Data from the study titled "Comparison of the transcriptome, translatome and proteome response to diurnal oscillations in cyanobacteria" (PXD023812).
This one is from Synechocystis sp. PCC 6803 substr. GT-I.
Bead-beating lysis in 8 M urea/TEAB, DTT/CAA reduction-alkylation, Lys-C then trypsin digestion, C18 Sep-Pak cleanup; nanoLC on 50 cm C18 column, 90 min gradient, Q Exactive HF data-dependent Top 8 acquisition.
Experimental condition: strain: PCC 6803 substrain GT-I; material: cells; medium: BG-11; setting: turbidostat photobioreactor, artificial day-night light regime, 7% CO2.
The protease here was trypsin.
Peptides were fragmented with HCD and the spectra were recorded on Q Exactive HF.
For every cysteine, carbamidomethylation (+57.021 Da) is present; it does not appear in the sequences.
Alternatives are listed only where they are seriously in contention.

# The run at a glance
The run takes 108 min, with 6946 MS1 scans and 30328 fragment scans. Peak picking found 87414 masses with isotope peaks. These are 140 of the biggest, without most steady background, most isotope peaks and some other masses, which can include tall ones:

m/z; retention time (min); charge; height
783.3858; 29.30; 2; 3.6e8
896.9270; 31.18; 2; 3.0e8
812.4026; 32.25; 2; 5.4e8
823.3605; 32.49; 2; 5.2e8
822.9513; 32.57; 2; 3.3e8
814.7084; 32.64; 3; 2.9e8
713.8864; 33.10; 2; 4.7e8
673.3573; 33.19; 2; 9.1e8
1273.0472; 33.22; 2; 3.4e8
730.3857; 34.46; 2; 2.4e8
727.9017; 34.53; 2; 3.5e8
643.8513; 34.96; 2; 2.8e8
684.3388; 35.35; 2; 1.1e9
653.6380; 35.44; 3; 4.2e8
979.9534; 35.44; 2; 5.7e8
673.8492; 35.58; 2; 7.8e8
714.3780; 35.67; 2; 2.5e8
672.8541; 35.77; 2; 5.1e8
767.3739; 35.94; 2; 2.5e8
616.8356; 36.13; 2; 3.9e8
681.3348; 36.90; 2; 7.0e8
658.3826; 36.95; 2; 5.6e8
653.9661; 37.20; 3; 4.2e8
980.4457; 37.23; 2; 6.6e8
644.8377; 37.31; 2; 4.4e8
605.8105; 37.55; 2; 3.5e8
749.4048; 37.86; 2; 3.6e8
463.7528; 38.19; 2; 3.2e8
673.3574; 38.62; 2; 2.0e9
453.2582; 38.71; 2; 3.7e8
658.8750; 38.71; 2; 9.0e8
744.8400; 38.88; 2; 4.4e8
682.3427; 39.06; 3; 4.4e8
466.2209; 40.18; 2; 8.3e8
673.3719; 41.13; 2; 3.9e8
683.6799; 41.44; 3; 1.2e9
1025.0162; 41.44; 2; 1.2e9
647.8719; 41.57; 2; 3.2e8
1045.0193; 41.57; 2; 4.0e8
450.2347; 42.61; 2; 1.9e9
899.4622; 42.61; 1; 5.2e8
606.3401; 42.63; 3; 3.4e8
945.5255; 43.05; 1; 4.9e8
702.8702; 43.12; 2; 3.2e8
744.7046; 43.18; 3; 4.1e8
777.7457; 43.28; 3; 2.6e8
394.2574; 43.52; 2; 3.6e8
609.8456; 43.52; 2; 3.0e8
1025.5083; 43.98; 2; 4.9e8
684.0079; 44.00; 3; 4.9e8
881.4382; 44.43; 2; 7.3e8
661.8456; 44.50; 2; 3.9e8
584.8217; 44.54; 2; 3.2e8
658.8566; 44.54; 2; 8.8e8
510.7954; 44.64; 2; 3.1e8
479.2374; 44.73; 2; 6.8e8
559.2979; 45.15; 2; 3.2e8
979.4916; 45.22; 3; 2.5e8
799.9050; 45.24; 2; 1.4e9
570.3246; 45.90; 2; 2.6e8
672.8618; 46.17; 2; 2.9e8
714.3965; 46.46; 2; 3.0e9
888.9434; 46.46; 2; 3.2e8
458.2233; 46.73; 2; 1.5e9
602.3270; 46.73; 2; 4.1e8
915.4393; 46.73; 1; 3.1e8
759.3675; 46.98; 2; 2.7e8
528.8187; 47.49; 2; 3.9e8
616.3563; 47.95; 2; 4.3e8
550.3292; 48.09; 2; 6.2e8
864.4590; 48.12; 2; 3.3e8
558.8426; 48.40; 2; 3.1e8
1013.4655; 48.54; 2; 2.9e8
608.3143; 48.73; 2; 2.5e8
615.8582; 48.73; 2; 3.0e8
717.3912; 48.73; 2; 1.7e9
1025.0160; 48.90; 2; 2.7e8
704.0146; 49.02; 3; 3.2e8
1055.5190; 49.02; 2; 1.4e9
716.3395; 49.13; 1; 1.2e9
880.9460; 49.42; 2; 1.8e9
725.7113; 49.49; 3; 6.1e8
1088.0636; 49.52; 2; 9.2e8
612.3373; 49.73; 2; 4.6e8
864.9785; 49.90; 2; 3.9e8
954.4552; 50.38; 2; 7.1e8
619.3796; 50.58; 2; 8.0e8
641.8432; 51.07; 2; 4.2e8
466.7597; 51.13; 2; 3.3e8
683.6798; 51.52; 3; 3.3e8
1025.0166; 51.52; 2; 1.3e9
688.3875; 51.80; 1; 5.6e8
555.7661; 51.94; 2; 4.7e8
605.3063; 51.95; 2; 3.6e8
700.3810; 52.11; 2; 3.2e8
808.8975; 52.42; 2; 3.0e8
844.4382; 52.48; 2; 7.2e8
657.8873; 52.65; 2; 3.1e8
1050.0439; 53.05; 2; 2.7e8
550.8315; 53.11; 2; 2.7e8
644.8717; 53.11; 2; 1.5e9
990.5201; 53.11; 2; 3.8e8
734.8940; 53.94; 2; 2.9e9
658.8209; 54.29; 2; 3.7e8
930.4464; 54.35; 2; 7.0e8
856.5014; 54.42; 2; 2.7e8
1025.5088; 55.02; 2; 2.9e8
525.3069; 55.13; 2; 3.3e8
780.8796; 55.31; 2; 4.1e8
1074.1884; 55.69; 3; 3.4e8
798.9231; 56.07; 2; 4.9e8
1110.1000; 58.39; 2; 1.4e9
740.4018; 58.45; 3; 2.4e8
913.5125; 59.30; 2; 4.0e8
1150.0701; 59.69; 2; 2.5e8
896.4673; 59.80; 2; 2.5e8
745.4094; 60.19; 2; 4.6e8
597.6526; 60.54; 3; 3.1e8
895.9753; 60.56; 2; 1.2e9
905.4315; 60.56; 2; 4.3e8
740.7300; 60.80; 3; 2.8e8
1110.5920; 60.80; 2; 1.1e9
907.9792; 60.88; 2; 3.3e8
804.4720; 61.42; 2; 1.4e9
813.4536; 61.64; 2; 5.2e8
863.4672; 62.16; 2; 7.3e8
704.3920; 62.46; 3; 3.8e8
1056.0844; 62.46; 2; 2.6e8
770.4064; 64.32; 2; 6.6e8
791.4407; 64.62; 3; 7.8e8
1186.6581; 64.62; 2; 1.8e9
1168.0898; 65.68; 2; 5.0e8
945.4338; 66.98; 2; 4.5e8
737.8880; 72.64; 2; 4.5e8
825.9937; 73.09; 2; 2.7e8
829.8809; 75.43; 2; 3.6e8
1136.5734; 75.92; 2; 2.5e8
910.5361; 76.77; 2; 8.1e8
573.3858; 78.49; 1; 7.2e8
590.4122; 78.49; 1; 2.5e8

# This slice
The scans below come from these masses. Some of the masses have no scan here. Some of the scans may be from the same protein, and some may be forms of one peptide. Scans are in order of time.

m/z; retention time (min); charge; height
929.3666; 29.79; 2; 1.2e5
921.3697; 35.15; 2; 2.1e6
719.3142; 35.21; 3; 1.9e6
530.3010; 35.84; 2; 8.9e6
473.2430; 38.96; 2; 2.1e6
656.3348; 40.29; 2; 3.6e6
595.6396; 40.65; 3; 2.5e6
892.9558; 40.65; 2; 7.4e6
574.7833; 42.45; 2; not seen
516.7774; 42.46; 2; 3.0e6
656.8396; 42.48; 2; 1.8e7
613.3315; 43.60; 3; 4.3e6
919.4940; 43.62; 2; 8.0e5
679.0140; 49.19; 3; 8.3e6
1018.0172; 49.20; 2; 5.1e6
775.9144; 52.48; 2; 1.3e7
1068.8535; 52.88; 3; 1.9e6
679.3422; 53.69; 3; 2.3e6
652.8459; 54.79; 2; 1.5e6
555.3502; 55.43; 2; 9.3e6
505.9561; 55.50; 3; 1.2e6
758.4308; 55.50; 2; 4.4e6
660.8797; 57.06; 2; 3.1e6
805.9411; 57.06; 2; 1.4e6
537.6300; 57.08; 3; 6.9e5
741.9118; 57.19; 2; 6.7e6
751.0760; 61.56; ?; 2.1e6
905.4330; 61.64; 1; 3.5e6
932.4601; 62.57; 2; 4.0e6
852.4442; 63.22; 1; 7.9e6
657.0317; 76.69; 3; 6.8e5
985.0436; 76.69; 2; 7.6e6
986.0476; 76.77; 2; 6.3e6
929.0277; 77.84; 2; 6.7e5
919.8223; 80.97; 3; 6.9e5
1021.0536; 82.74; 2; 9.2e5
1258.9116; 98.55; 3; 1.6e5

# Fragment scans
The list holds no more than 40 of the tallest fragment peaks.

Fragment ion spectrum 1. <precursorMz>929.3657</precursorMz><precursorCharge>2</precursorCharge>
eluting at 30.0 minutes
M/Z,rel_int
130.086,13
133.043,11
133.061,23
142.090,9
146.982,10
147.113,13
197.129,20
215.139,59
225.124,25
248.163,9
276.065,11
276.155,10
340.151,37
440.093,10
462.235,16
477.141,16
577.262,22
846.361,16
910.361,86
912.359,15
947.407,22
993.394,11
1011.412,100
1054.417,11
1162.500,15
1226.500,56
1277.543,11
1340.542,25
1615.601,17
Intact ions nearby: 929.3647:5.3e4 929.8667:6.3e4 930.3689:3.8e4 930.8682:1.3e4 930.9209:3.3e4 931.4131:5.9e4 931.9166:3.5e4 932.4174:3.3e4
What each peak is:
130.086	y1-NH3
133.043	imm C(cam)
147.113	y1
215.139	a2
225.124	b2-H2O
276.065	int DC
276.155	y2
340.151	b3-H2O
462.235	y3
477.141	int DCNS
577.262	y4
846.361	y7-CH4SO
910.361	y7
947.407	y8-CH4SO
993.394	y8-H2O
1011.412	y8
1162.500	y10-CH4SO
1226.500	y10
1340.542	y11
1615.601	y13
Peptide: EIDCNSQTGEM[+15.9949]DWEK (high)

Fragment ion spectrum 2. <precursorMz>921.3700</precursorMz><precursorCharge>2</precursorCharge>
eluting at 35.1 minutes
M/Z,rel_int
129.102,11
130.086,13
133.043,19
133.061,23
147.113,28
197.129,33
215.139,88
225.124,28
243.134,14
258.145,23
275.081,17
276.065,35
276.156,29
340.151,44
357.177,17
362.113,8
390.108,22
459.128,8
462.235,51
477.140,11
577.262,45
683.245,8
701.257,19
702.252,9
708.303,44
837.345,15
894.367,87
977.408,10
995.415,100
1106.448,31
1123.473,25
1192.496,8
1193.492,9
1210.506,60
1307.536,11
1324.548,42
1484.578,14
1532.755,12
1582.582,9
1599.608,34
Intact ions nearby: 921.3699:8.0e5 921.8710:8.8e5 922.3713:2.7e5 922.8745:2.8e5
Against scan 1, the neutral mass is about 15.99 Da lighter. The peaks in common include that scan's y1, y2, y3 and y4. Moved by the same mass: scan 1's y7 to 894.367, y8 to 995.415, y10 to 1210.506, y11 to 1324.548, y13 to 1599.608.
What each peak is:
129.102	y1-H2O
130.086	y1-NH3
133.043	imm C(cam)
147.113	y1
215.139	a2
225.124	b2-H2O
243.134	b2
258.145	y2-H2O
275.081	int CN
276.065	int DC
276.156	y2
340.151	b3-H2O
362.113	int CNS
390.108	int DCN
462.235	y3
477.140	int DCNS
577.262	y4
701.257	b6-H2O
708.303	y5
837.345	y6
894.367	y7
977.408	y8-H2O
995.415	y8
1106.448	y9-NH3
1123.473	y9
1192.496	y10-H2O
1193.492	y10-H2O 13C
1210.506	y10
1324.548	y11
1484.578	y12
1582.582	y13-NH3
1599.608	y13
Peptide: EIDCNSQTGEMDWEK (high)

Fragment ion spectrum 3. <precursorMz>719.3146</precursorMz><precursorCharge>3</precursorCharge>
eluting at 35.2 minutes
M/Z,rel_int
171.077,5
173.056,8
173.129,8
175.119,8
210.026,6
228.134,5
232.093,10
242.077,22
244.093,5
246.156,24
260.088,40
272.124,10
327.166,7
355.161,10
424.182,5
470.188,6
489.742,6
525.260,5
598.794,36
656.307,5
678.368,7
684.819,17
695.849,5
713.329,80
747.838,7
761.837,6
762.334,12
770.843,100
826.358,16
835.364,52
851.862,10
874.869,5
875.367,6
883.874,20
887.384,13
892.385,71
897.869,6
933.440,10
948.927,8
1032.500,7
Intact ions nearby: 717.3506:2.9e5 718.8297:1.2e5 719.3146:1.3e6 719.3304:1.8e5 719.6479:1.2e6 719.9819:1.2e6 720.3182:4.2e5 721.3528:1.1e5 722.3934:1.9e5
What each peak is:
173.056	b2
175.119	y1
228.134	int LN
232.093	a3
242.077	b3-H2O
244.093	int NE
246.156	y2
260.088	b3
355.161	b4-H2O
470.188	b5-NH3
489.742	y8 2+
525.260	y9 2+
598.794	y10 2+
656.307	y11 2+
678.368	y5
684.819	y12 2+
713.329	y13 2+
761.837	y14-H2O 2+
762.334	y14-NH3 2+
770.843	y14 2+
826.358	y15-H2O 2+
835.364	y15 2+
883.874	y16-NH3 2+
892.385	y16 2+
948.927	y17 2+
Peptide: DGSLNEN[+0.9840]GGDFAGQDRFEAR (high)

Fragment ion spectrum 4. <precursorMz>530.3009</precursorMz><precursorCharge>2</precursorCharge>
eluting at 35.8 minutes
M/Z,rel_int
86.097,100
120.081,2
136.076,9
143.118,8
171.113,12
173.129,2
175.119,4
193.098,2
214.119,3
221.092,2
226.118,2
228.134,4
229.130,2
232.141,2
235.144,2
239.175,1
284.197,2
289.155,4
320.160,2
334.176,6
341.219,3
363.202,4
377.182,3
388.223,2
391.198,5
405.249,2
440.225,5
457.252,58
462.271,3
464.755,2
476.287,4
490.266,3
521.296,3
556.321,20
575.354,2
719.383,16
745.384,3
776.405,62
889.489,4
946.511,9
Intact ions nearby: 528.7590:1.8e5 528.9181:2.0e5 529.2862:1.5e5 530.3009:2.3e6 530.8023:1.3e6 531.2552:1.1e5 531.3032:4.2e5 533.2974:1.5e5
What each peak is:
86.097	imm L/I
136.076	imm Y
143.118	a2
171.113	b2
175.119	y1
193.098	int GY-CO
221.092	int GY
226.118	int PQ
228.134	int GIG
232.141	y2
284.197	b3
320.160	int GYV
334.176	int IGY
341.219	b4
391.198	int GIGY
440.225	y4-NH3
457.252	y4
521.296	precursor-H2O 2+
556.321	y5
719.383	y6
776.405	y7
889.489	y8
946.511	y9
Peptide: LGIGYVPQGR (high)

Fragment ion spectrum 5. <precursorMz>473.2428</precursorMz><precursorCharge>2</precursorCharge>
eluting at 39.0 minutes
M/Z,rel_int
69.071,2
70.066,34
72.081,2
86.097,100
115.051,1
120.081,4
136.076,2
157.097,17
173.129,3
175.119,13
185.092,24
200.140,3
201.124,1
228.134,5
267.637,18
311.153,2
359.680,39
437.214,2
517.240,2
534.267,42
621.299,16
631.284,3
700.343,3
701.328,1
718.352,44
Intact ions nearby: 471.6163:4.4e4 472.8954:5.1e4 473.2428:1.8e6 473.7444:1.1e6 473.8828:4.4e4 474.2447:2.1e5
What each peak is:
70.066	imm P
86.097	imm L/I
115.051	b2
120.081	imm F
157.097	int PS-CO
175.119	y1
185.092	int PS
200.140	a3
228.134	b3
267.637	y4 2+
311.153	y5 2+
359.680	y6 2+
437.214	y3
517.240	y4-NH3
534.267	y4
621.299	y5
700.343	y6-H2O
701.328	y6-NH3
718.352	y6
Peptide: GGIPSPFDR (high)

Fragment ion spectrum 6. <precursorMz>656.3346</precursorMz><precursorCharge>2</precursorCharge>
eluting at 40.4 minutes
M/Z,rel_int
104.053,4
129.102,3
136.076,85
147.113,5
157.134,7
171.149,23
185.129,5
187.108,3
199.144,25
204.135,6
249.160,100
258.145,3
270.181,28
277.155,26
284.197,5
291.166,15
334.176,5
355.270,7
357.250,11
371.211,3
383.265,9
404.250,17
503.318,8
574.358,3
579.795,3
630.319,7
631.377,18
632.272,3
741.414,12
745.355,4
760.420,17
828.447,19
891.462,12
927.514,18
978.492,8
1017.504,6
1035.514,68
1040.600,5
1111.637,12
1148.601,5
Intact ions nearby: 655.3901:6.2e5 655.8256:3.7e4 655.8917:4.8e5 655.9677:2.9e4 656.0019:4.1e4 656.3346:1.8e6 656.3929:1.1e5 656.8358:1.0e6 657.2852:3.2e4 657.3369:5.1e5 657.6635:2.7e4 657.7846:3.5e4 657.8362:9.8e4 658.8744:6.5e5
What each peak is:
104.053	imm M
129.102	y1-H2O
136.076	imm Y
147.113	y1
187.108	y2-NH3
204.135	y2
249.160	a2
258.145	int LGS
277.155	b2
284.197	int AVL
291.166	y3
334.176	b3
404.250	y4
503.318	y5
574.358	y6
631.377	y7
760.420	y8
891.462	y9
978.492	y10
1017.504	y11-H2O
1035.514	y11
1148.601	y12
Peptide: YLGSMEGAVLSGK (high)
Likely co-fragmented peptide: VVAIVSPESAPIK, 2+, precursor 655.39. Ions: b2 199.144, b3 270.181, y3 357.250, b4 383.265, y7 741.414, y8 828.447, y9 927.514, y10 1040.600, y11 1111.637

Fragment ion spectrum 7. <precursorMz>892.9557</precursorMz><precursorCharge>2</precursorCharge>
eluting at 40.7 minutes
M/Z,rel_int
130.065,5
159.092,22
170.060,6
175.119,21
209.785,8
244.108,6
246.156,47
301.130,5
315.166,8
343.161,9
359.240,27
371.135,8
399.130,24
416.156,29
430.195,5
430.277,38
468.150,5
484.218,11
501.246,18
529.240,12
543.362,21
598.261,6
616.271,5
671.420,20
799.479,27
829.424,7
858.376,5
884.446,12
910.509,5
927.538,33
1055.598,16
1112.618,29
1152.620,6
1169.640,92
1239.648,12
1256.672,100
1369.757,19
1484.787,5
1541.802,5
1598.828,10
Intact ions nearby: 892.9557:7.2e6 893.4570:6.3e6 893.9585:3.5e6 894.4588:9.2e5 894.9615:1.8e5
What each peak is:
159.092	imm W
175.119	y1
244.108	b2
246.156	y2
301.130	b3
315.166	int LSGG
343.161	int GGDL
359.240	y3
416.156	b4
430.277	y4
501.246	a5
529.240	b5
543.362	y5
598.261	b6-H2O
616.271	b6
671.420	y6
799.479	y7
858.376	b9
884.446	precursor-NH3 2+
910.509	y8-NH3
927.538	y8
1055.598	y9
1112.618	y10
1152.620	y11-NH3
1169.640	y11
1239.648	y12-NH3
1256.672	y12
1369.757	y13
1484.787	y14
1541.802	y15
1598.828	y16
Peptide: WGGDLSGGQQQQLAIAR (high)

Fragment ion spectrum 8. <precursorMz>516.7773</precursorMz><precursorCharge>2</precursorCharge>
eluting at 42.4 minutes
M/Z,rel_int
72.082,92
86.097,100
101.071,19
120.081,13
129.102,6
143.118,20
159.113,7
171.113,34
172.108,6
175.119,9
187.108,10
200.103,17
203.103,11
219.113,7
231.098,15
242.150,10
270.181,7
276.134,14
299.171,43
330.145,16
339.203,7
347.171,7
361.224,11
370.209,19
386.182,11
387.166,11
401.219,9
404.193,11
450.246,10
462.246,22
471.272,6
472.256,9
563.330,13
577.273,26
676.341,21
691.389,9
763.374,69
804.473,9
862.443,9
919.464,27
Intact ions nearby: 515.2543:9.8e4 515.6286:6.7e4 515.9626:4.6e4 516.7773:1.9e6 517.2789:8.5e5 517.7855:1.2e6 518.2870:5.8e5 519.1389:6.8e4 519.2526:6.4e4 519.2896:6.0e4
What each peak is:
72.082	imm V
86.097	imm L/I
143.118	a2
159.113	int VS-CO
171.113	b2
175.119	y1
187.108	int VS
270.181	b3
339.203	b4-H2O
462.246	y3
577.273	y4
676.341	y5
763.374	y6
862.443	y7
919.464	y8
Peptide: LGVSVDWTR (high)

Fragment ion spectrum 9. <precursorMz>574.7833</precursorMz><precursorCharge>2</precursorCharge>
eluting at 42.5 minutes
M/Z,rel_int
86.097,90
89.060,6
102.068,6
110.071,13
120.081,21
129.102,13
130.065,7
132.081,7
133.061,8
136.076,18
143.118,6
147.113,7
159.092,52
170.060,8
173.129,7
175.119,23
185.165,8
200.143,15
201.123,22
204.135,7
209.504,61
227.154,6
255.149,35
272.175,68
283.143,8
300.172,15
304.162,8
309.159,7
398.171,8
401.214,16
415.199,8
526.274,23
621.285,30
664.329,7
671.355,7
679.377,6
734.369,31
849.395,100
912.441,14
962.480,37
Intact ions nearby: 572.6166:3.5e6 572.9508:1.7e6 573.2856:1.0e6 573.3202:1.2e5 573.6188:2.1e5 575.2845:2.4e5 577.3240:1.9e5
What each peak is:
86.097	imm L/I
159.092	imm W
173.129	int LS-CO
175.119	y1
201.123	int LS
272.175	a2
300.172	b2
304.162	y2
415.199	b3
621.285	y5
734.369	y6
849.395	y7
962.480	y8
Peptide: WLDLSTEER (high)

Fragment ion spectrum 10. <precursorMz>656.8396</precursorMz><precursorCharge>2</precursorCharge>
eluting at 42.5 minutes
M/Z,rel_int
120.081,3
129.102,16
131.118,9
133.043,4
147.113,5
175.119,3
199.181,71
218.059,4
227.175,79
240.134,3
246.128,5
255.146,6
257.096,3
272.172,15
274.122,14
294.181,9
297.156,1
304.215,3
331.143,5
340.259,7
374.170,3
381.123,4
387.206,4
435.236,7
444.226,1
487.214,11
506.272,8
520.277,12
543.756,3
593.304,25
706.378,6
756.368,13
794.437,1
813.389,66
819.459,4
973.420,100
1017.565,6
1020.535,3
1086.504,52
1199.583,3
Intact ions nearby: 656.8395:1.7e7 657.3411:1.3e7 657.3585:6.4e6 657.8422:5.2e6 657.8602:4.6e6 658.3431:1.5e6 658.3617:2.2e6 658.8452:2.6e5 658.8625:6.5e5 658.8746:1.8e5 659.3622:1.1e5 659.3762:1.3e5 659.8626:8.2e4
What each peak is:
133.043	imm C(cam)
175.119	y1
199.181	a2
218.059	int CG
227.175	b2
246.128	int IC-CO
255.146	y2-NH3
272.172	y2
274.122	int IC
297.156	y5 2+
331.143	int ICG
340.259	b3
381.123	int CGY
387.206	int LIC
435.236	y3
444.226	int LICG
487.214	y8 2+
506.272	y4
543.756	y9 2+
593.304	y5
756.368	y6
813.389	y7
973.420	y8
1086.504	y9
1199.583	y10
Peptide: LLICGYSAYPR (high)

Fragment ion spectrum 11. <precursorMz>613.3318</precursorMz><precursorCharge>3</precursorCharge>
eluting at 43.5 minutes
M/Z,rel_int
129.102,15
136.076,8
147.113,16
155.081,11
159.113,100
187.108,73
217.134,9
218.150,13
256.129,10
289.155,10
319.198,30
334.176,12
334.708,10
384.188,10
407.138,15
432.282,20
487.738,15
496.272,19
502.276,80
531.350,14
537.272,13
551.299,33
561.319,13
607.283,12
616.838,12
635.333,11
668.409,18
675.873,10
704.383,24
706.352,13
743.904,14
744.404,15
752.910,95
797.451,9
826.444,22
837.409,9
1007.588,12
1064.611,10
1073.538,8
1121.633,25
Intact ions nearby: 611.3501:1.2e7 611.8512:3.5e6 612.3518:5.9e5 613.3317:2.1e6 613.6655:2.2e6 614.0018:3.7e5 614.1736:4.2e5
What each peak is:
129.102	y1-H2O
147.113	y1
155.081	int PG
159.113	a2
187.108	b2
218.150	y2
256.129	int PGT
319.198	y3
334.176	b3
334.708	y6 2+
384.188	int PGTQ
432.282	y4
502.276	y15 3+
531.350	y5
551.299	y16 3+
561.319	y11 2+
616.838	y12-NH3 2+
668.409	y6
675.873	y13 2+
704.383	y14 2+
743.904	y15-H2O 2+
744.404	y15-H2O 2+ 13C
752.910	y15 2+
797.451	y7
826.444	y16 2+
1007.588	y9
1064.611	y10
1121.633	y11
Peptide: SVFPGTQGGPLEHVITAK (high)

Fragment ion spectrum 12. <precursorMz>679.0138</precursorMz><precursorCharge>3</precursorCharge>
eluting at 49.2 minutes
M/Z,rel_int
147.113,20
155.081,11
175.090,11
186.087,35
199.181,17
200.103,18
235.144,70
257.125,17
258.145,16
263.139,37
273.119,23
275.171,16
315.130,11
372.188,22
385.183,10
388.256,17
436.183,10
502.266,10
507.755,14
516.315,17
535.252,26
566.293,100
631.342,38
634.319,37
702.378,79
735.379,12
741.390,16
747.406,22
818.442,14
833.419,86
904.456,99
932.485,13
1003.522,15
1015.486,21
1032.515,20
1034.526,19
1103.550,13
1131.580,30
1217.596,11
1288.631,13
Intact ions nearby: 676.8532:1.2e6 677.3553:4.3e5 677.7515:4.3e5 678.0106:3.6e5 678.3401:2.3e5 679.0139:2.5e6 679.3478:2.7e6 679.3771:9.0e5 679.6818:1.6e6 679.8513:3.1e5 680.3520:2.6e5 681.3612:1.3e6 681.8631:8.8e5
What each peak is:
147.113	y1
186.087	int GQ
200.103	int AQ
235.144	a2
257.125	int ANA
258.145	y2-NH3
263.139	b2
273.119	int SGQ
275.171	y2
315.130	int ADQ
372.188	int SGQV
385.183	int ANAQ
388.256	y3
436.183	int YSGQ
507.755	y9-H2O 2+
516.315	y4
535.252	b5
631.342	y5
634.319	b6
702.378	y6
747.406	b7
818.442	b8
833.419	y7
904.456	y8
932.485	b9
1003.522	b10
1015.486	y9-NH3
1032.515	y9
1103.550	y10
1131.580	b11
1217.596	y11
1288.631	y12
Peptide: VYSGQVIANAQAMADQLQK (high)

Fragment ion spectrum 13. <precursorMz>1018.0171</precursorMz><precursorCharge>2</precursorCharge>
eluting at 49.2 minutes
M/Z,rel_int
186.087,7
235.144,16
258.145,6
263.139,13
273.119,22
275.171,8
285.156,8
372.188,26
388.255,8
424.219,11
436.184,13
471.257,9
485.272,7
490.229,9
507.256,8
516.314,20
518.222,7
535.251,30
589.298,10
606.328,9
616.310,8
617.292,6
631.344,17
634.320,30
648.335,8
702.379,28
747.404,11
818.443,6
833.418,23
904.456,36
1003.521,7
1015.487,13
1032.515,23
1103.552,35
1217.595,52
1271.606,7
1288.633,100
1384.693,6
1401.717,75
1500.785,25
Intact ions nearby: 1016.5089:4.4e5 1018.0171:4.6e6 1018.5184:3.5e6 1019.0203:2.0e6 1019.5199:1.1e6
The same neutral mass as scan 12, at another charge and at about the same time. The peaks in common include that scan's y5, y6, y7, y8, y9, y10, y11 and y12.
What each peak is:
186.087	int GQ
235.144	a2
258.145	y2-NH3
263.139	b2
273.119	int SGQ
275.171	y2
285.156	int GQV
372.188	int SGQV
388.255	y3
436.184	int YSGQ
507.256	a5
516.314	y4
518.222	b5-NH3
535.251	b5
606.328	a6
616.310	b6-H2O
617.292	b6-NH3
631.344	y5
634.320	b6
702.379	y6
747.404	b7
818.443	b8
833.418	y7
904.456	y8
1003.521	b10
1015.487	y9-NH3
1032.515	y9
1103.552	y10
1217.595	y11
1271.606	y12-NH3
1288.633	y12
1384.693	y13-NH3
1401.717	y13
1500.785	y14
Peptide: VYSGQVIANAQAMADQLQK (high)

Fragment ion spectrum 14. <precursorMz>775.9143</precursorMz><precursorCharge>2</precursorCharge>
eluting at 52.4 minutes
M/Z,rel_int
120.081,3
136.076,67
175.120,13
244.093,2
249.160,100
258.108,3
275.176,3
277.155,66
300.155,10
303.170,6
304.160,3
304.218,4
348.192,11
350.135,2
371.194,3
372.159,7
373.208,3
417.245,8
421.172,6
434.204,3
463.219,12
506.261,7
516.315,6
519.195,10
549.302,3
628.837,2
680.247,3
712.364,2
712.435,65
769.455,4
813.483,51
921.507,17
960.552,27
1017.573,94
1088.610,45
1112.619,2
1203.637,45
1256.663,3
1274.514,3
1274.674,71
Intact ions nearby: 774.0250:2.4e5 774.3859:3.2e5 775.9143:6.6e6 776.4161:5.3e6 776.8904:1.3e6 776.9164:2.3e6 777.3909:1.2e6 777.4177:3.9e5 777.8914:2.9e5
What each peak is:
120.081	imm F
136.076	imm Y
175.120	y1
244.093	int DAG
249.160	a2
258.108	int ADA
277.155	b2
300.155	int LAD
304.160	y2
348.192	b3
371.194	int LADA
417.245	y3
463.219	b4
516.315	y4
628.837	y12-H2O 2+
712.435	y6
813.483	y7
960.552	y8
1017.573	y9
1088.610	y10
1203.637	y11
1256.663	y12-H2O
1274.674	y12
Peptide: YLADAGFTPVVLER (high)

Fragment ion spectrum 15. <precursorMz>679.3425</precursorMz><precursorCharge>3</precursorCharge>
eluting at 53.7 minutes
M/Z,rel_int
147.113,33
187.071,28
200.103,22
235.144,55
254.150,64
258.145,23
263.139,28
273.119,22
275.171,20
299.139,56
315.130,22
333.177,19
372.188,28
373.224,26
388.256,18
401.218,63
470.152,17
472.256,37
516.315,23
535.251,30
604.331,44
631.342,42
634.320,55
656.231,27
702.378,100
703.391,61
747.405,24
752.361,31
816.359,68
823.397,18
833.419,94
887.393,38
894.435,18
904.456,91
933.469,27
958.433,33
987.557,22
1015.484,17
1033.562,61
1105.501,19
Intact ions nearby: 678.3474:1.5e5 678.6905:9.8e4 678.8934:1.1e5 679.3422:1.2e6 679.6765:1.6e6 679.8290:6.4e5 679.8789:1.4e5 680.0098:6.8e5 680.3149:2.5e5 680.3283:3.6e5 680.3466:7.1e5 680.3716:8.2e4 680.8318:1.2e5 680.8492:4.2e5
Relative to scan 13, this peptide measures about 0.99 Da heavier. Recurring here: scan 13's b7, y2, y3, y4, y5, y6, y7 and y8.
What each peak is:
147.113	y1
187.071	int AN[+0.9840]
200.103	int AQ
235.144	a2
258.145	y2-NH3
263.139	b2
273.119	int SGQ
275.171	y2
315.130	int N[+0.9840]AQ
372.188	int SGQV
388.256	y3
516.315	y4
535.251	b5
631.342	y5
634.320	b6
702.378	y6
747.405	b7
833.419	y7
904.456	y8
933.469	b9
1015.484	y9-NH3
Peptide: VYSGQVIAN[+0.9840]AQAMADQLQK (fairly high)

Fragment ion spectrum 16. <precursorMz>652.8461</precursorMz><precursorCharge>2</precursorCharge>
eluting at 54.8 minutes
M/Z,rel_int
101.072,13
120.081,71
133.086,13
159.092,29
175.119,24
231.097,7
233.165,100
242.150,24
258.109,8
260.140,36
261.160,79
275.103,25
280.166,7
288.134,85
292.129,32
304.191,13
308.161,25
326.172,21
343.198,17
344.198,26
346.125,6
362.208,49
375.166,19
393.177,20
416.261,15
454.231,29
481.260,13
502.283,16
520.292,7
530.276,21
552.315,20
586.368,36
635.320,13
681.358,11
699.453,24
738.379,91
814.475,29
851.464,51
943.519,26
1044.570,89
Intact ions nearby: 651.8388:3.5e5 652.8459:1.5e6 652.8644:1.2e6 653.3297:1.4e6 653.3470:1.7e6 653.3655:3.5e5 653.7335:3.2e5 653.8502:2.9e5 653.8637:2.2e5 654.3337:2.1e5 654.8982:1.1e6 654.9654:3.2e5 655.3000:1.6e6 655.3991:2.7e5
What each peak is:
101.072	imm Q
175.119	y1
308.161	b3-H2O
326.172	b3
343.198	int TLQ
454.231	b4
481.260	y8-H2O 2+
552.315	y4
681.358	y5
738.379	y6
851.464	y7
Peptide: [-17.0265]-QTLQLGETYIR (high)
Likely co-fragmented peptide: FLTEDLGIAGLR, 2+, precursor 652.86. Ions: b2 261.160, b3 362.208, y4 416.261, y6 586.368, y7 699.453, y8 814.475, y9 943.519, y10 1044.570

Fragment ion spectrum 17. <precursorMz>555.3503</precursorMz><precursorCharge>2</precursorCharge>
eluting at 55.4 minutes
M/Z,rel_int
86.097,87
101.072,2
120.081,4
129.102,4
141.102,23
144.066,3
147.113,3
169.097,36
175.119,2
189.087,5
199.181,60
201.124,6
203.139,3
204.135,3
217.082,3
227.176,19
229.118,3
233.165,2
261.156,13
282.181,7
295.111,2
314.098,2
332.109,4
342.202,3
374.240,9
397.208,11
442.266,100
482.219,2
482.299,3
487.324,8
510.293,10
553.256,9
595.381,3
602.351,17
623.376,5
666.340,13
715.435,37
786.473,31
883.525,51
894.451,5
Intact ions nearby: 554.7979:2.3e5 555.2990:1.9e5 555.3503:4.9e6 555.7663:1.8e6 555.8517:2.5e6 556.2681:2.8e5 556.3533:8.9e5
What each peak is:
86.097	imm L/I
129.102	y1-H2O
141.102	int PA-CO
147.113	y1
169.097	int PA
199.181	a2
201.124	int ID-CO
204.135	y2
227.176	b2
229.118	int ID
261.156	y3
282.181	int LPA
342.202	int IDL
374.240	y4
397.208	int PAID
442.266	y9 2+
487.324	y5
510.293	int PAIDL
595.381	a6
602.351	y6
623.376	b6
715.435	y7
786.473	y8
883.525	y9
Peptide: ILPAIDLLGGK (high)

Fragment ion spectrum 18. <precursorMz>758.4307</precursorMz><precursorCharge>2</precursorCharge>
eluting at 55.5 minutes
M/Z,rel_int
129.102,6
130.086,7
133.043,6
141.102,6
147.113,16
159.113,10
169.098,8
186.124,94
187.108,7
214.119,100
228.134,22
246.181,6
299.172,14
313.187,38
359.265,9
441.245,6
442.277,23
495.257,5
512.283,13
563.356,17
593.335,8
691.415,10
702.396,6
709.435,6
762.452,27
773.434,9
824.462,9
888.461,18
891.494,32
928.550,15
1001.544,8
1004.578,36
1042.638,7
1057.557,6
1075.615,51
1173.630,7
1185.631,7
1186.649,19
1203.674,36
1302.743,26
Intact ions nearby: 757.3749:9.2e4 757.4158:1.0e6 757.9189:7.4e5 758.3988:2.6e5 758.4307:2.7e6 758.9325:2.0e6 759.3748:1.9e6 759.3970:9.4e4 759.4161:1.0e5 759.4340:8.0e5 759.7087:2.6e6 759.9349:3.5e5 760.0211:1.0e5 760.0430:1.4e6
What each peak is:
129.102	y1-H2O
130.086	y1-NH3
147.113	y1
186.124	a2
214.119	b2
228.134	int VQ
246.181	y2
299.172	int VQA
313.187	b3
359.265	y3
441.245	b4
495.257	b5-NH3
512.283	b5
563.356	y5
593.335	y11-H2O 2+
691.415	y6
762.452	y7
891.494	y8
1004.578	y9
1075.615	y10
1186.649	y11-NH3
1203.674	y11
1302.743	y12
Peptide: NVVQALEAQGFLVK (high)
Likely co-fragmented peptide: SVCEPMQTGITAIDAM[+15.9949]IPIGR, 3+, precursor 759.37. Ions: b2 187.108, y4 442.277, y6 702.396, y7 773.434, y8 888.461, y9 1001.544, y11 1173.630

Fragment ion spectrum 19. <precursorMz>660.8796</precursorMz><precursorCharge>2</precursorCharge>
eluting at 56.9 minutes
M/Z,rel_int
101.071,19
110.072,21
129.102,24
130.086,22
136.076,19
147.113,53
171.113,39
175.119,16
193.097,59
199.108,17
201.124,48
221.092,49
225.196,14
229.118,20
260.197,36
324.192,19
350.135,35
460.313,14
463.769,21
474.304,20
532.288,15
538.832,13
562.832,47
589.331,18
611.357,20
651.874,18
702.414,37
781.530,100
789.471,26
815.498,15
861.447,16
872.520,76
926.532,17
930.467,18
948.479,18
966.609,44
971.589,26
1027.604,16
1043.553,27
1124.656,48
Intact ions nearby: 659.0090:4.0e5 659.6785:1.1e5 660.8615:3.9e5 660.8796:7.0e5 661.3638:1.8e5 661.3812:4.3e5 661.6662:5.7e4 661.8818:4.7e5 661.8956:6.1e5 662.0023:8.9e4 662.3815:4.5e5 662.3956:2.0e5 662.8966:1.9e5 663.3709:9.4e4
What each peak is:
101.071	imm Q
110.072	imm H
129.102	y1-H2O
130.086	y1-NH3
147.113	y1
193.097	b2-H2O
260.197	y2
324.192	b3
460.313	y4
463.769	y8 2+
532.288	b5
651.874	precursor-H2O 2+
789.471	y7
861.447	b8
926.532	y8
930.467	b9-H2O
948.479	b9
1043.553	b10-H2O
Peptide: [-17.0265]-QVLAHTLDSIIK (high)

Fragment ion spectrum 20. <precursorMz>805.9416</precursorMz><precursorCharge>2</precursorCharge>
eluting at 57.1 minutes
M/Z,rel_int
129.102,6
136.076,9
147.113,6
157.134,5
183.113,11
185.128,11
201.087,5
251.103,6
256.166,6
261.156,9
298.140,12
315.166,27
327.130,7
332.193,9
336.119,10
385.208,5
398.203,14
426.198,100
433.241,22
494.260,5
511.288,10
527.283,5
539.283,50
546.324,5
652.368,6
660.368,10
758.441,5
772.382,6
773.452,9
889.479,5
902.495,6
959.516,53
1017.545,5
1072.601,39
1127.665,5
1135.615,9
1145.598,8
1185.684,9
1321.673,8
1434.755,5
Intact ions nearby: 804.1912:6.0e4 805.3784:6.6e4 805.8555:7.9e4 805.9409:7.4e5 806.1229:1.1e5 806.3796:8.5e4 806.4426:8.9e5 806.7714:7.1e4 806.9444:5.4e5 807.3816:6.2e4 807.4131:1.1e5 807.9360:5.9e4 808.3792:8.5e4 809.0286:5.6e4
What each peak is:
129.102	y1-H2O
147.113	y1
183.113	b2
261.156	y2
298.140	b3
315.166	y3-NH3
332.193	y3
398.203	a4
426.198	b4
433.241	y4
511.288	a5
539.283	b5
546.324	y5
652.368	b6
660.368	y6
773.452	y7
902.495	y8
959.516	y9
1072.601	y10
1185.684	y11
Peptide: [+26.0157]-VGDQLLGEINITANK (fairly high)

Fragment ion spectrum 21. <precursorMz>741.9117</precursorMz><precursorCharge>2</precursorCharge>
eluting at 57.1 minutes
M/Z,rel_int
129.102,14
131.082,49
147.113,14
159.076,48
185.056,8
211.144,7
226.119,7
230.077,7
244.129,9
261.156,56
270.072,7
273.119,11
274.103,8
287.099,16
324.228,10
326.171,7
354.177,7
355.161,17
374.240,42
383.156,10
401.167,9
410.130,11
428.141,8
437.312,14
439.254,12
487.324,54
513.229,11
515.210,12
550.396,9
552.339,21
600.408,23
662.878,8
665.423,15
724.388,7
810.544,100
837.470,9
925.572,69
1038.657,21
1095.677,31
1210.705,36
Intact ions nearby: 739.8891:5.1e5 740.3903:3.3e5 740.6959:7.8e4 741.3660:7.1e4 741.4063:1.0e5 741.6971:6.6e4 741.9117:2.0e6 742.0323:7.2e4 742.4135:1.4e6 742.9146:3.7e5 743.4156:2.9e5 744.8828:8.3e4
What each peak is:
129.102	y1-H2O
131.082	a2
147.113	y1
159.076	b2
211.144	int PL
230.077	int NN[+0.9840]
244.129	y2-NH3
261.156	y2
273.119	b3
287.099	int NN[+0.9840]G
324.228	int PLL
326.171	int IDP
374.240	y3
401.167	int N[+0.9840]GID
428.141	b5-NH3
437.312	int PLLL
439.254	int IDPL
487.324	y4
550.396	int PLLLI
600.408	y5
662.878	y12 2+
810.544	y7
925.572	y8
1038.657	y9
1095.677	y10
1210.705	y11
Peptide: SANN[+0.9840]GIDPLLLINK (fairly high)

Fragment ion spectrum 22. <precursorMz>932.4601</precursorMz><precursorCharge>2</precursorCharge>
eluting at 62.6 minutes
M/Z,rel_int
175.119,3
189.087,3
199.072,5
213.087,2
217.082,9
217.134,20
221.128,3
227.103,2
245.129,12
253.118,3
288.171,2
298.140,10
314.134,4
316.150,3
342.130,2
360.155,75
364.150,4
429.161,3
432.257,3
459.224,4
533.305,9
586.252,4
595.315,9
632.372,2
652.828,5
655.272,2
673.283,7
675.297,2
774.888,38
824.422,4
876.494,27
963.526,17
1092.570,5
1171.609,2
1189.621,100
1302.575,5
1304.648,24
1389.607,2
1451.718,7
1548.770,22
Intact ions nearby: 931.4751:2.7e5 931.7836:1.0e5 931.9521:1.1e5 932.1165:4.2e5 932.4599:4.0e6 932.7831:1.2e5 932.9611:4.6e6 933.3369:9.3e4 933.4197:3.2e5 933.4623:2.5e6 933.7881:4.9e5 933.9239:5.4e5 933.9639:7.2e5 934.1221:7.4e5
What each peak is:
175.119	y1
189.087	a2
199.072	b2-H2O
213.087	int DP
217.082	b2
217.134	int PF-CO
227.103	int PE
245.129	int PF
298.140	b3-H2O
314.134	int PES
316.150	b3
342.130	int DPE
360.155	int PFD
429.161	int DPES
432.257	y4
459.224	int VPFD
533.305	y5
586.252	int PFDPE
595.315	y11 2+
632.372	y6
652.828	y12 2+
673.283	int PFDPES
675.297	b6
774.888	y14 2+
824.422	y15 2+
876.494	y8
963.526	y9
1092.570	y10
1171.609	y11-H2O
1189.621	y11
1304.648	y12
1451.718	y13
1548.770	y14
Peptide: N[+0.9840]TVPFDPESPFVTSGLR (high)

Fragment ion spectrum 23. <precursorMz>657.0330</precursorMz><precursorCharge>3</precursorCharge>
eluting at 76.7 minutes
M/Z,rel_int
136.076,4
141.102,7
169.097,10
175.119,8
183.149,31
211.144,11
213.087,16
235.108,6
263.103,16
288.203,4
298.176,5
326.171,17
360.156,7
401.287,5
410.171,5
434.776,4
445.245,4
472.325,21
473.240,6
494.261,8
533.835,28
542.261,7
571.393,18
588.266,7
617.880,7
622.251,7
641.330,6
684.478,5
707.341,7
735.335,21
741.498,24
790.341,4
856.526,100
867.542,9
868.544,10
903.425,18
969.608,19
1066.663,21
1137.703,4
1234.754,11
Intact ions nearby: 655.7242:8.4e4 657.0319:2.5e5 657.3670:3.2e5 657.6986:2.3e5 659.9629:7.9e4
What each peak is:
141.102	int PA-CO
169.097	int PA
175.119	y1
183.149	int IP-CO
211.144	int IP
213.087	int PD
235.108	a2
263.103	b2
288.203	y2
326.171	int PDI
360.156	int DFP
401.287	y3
410.171	b3
472.325	y4
473.240	int FPDI
494.261	int PDIPA
533.835	y10 2+
571.393	y5
617.880	y12 2+
622.251	b5
684.478	y6
707.341	a6
735.335	b6
741.498	y7
856.526	y8
903.425	b8
969.608	y9
1066.663	y10
1137.703	y11
1234.754	y12
Peptide: FDFPDIPAPIN[+0.9840]GLVAILR (high)

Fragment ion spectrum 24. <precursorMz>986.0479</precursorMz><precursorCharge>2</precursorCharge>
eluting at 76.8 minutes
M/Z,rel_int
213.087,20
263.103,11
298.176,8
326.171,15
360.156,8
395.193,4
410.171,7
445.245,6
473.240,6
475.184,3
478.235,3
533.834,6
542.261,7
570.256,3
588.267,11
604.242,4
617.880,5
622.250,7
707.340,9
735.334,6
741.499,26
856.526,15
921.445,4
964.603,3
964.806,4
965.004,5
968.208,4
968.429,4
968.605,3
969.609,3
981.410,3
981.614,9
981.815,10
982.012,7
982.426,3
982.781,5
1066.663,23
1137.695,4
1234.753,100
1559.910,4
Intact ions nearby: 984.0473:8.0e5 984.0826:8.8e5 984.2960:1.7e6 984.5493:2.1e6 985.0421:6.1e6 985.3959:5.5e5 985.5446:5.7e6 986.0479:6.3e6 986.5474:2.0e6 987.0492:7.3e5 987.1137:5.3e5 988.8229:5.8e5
What each peak is:
213.087	int PD
263.103	b2
326.171	int PDI
360.156	int DFP
410.171	b3
473.240	int FPDI
475.184	int DFPD
533.834	y10 2+
604.242	b5-H2O
617.880	y12 2+
622.250	b5
707.340	a6
735.334	b6
741.499	y7
856.526	y8
969.609	y9
1066.663	y10
1137.695	y11
1234.753	y12
1559.910	y15
Peptide: FDFPDIPAPIN[+0.9840]GLVAILR isolated at M+2 (medium)

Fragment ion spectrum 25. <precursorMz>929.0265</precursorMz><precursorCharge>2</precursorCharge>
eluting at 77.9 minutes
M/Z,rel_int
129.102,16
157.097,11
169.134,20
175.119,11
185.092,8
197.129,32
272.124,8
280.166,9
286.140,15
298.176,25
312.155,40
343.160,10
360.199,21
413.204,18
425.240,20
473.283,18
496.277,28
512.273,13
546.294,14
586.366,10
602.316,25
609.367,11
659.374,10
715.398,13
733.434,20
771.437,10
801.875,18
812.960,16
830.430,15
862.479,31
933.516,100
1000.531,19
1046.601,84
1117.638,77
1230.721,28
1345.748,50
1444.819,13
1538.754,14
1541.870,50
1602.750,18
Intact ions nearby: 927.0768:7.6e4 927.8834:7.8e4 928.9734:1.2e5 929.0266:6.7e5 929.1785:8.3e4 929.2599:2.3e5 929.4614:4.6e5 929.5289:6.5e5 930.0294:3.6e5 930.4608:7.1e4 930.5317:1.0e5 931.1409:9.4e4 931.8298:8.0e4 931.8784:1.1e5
What each peak is:
175.119	y1
197.129	b2-H2O
298.176	b3-H2O
312.155	int PVD
360.199	y3
413.204	int TPVD
425.240	int PVDL
473.283	y4
496.277	int PVDLA
586.366	y5
733.434	y6
771.437	y14 2+
812.960	y15-H2O 2+
862.479	y7
933.516	y8
1046.601	y9
1117.638	y10
1230.721	y11
1345.748	y12
1444.819	y13
1541.870	y14
Peptide: ITTPVDLAIAEFILGQR (high)

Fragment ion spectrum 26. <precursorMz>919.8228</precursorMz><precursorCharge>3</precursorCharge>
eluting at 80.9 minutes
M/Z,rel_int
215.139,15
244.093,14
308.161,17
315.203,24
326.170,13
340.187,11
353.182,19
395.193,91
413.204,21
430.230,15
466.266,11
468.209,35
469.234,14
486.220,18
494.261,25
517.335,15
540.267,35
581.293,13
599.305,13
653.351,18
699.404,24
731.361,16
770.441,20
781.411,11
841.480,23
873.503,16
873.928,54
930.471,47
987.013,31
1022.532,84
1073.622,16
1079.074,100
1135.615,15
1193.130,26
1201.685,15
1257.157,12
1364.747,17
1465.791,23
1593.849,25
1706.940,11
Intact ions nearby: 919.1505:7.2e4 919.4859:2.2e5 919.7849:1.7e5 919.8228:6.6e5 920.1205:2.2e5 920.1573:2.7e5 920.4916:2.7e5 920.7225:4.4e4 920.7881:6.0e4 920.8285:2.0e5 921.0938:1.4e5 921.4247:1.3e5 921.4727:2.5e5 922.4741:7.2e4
What each peak is:
308.161	b3-H2O
326.170	b3
340.187	int PIE
395.193	b4-H2O
413.204	b4
494.261	b5-H2O
517.335	y5
540.267	int PIEEA
653.351	int PIEEAI
873.503	y8
1073.622	y10
1201.685	y11
1364.747	y12
1465.791	y13
1593.849	y14
1706.940	y15
Peptide: [-17.0265]-QTISVPIEEAIQTYQTVQLDGTLVK (fairly high)

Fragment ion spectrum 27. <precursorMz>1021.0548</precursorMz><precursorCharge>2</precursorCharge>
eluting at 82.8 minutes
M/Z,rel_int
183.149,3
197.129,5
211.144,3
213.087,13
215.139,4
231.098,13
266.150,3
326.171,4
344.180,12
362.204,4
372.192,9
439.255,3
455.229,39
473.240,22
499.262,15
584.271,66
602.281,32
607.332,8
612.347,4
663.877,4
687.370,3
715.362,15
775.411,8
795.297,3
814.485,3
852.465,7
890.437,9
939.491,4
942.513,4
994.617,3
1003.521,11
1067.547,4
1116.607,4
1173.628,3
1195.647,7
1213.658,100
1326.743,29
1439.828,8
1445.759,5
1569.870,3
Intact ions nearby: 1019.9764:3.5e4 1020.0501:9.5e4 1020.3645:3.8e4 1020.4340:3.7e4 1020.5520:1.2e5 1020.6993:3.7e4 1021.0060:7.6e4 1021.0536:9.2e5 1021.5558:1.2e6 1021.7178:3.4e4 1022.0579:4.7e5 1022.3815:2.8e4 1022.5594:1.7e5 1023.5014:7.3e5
What each peak is:
183.149	int LP-CO
197.129	int LT-H2O
211.144	int LP
213.087	int TE-H2O
215.139	int LT
231.098	int TE
326.171	int LTE-H2O
344.180	int LTE
362.204	y3
372.192	b3
439.255	int PILD
455.229	b4-H2O
473.240	b4
499.262	y4
584.271	b5-H2O
602.281	b5
607.332	y10 2+
612.347	y5
663.877	y11 2+
687.370	a6
715.362	b6
775.411	y6
890.437	y7
939.491	b16-NH3 2+
1003.521	y8
1116.607	y9
1195.647	y10-H2O
1213.658	y10
1326.743	y11
1439.828	y12
Peptide: [-17.0265]-QFLTEILPILDYIHSQK (high)

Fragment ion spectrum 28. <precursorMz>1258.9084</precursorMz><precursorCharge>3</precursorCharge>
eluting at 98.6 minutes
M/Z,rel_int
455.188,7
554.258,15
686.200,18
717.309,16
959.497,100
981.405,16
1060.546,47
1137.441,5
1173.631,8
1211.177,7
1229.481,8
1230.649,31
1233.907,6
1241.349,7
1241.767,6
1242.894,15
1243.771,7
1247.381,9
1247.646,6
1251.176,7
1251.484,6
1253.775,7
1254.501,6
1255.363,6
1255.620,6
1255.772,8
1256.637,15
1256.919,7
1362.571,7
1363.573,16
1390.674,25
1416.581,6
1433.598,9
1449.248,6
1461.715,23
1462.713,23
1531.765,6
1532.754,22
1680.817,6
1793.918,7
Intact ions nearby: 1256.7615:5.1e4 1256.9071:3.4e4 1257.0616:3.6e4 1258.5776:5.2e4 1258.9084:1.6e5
What each peak is: nothing assigned
Peptide: no reliable match

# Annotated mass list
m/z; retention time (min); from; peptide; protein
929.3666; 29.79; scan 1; EIDCNSQTGEM[+15.9949]DWEK; spkB
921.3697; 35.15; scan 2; EIDCNSQTGEMDWEK; spkB
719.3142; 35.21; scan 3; DGSLNEN[+0.9840]GGDFAGQDRFEAR; valS
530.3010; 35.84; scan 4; LGIGYVPQGR; braG or livF
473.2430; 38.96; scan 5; GGIPSPFDR; pfkA1
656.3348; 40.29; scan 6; YLGSMEGAVLSGK; pds
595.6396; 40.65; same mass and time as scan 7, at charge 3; WGGDLSGGQQQQLAIAR; braG or livF
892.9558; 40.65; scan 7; WGGDLSGGQQQQLAIAR; braG or livF
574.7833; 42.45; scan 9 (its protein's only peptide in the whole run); WLDLSTEER; Slr0885 protein (P73570) (rests on one peptide)
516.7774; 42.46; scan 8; LGVSVDWTR; valS
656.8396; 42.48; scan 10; LLICGYSAYPR; glyA
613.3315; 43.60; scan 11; SVFPGTQGGPLEHVITAK; glyA
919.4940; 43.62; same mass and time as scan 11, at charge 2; SVFPGTQGGPLEHVITAK; glyA
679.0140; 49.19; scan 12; VYSGQVIANAQAMADQLQK; glyA
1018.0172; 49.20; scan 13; VYSGQVIANAQAMADQLQK; glyA
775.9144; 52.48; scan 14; YLADAGFTPVVLER; pds
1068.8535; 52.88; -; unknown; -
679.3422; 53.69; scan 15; VYSGQVIAN[+0.9840]AQAMADQLQK; glyA
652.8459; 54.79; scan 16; [-17.0265]-QTLQLGETYIR; valS
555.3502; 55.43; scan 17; ILPAIDLLGGK; hisA
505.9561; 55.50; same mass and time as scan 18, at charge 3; NVVQALEAQGFLVK; valS
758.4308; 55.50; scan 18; NVVQALEAQGFLVK; valS
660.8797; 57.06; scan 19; [-17.0265]-QVLAHTLDSIIK; valS
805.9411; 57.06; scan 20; [+26.0157]-VGDQLLGEINITANK; glyA
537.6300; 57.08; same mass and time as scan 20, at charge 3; [+26.0157]-VGDQLLGEINITANK; glyA
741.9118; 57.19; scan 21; SANN[+0.9840]GIDPLLLINK; valS
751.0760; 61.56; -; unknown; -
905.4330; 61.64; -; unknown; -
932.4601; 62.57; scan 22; N[+0.9840]TVPFDPESPFVTSGLR; glyA
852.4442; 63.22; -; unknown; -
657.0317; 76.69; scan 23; FDFPDIPAPIN[+0.9840]GLVAILR; pds
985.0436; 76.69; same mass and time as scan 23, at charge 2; FDFPDIPAPIN[+0.9840]GLVAILR; pds
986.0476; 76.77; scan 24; FDFPDIPAPIN[+0.9840]GLVAILR isolated at M+2 (uncertain); pds, if the peptide is right
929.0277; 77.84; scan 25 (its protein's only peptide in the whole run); ITTPVDLAIAEFILGQR; ispD (rests on one peptide)
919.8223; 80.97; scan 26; [-17.0265]-QTISVPIEEAIQTYQTVQLDGTLVK; pfkA1
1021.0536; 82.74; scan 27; [-17.0265]-QFLTEILPILDYIHSQK; spkB
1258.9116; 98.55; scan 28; unknown; -

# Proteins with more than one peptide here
- Scans 1, 2 and 27: 2 peptides of Serine/threonine-protein kinase B (spkB, P74297). These scans cover residues 142-158 and 248-262 of its 574 residues.
- Scans 3, 8, 16, 18, 19 and 21: 6 peptides of Valine--tRNA ligase (valS, Q55522). These scans cover residues 135-143, 301-320, 322-335, 543-556, 700-711 and 795-805 of its 910 residues.
- Scans 4 and 7: 2 peptides of High-affinity branched-chain amino acid transport ATP-binding protein (braG or livF, Q55753). These scans cover residues 92-101 and 148-164 of its 249 residues.
- Scans 5 and 26: 2 peptides of ATP-dependent 6-phosphofructokinase 1 (pfkA1, P72830). These scans cover residues 288-296 and 325-349 of its 361 residues.
- Scans 6, 14 and 23: 3 peptides of Phytoene dehydrogenase (pds, P29273). These scans cover residues 18-31, 98-115 and 435-447 of its 472 residues. Scan 24 may belong here too.
- Scans 10, 11, 12, 13, 15, 20 and 22: 5 peptides of Serine hydroxymethyltransferase (glyA, P77962). These scans cover residues 171-181, 255-272, 286-304 and 332-363 of its 427 residues.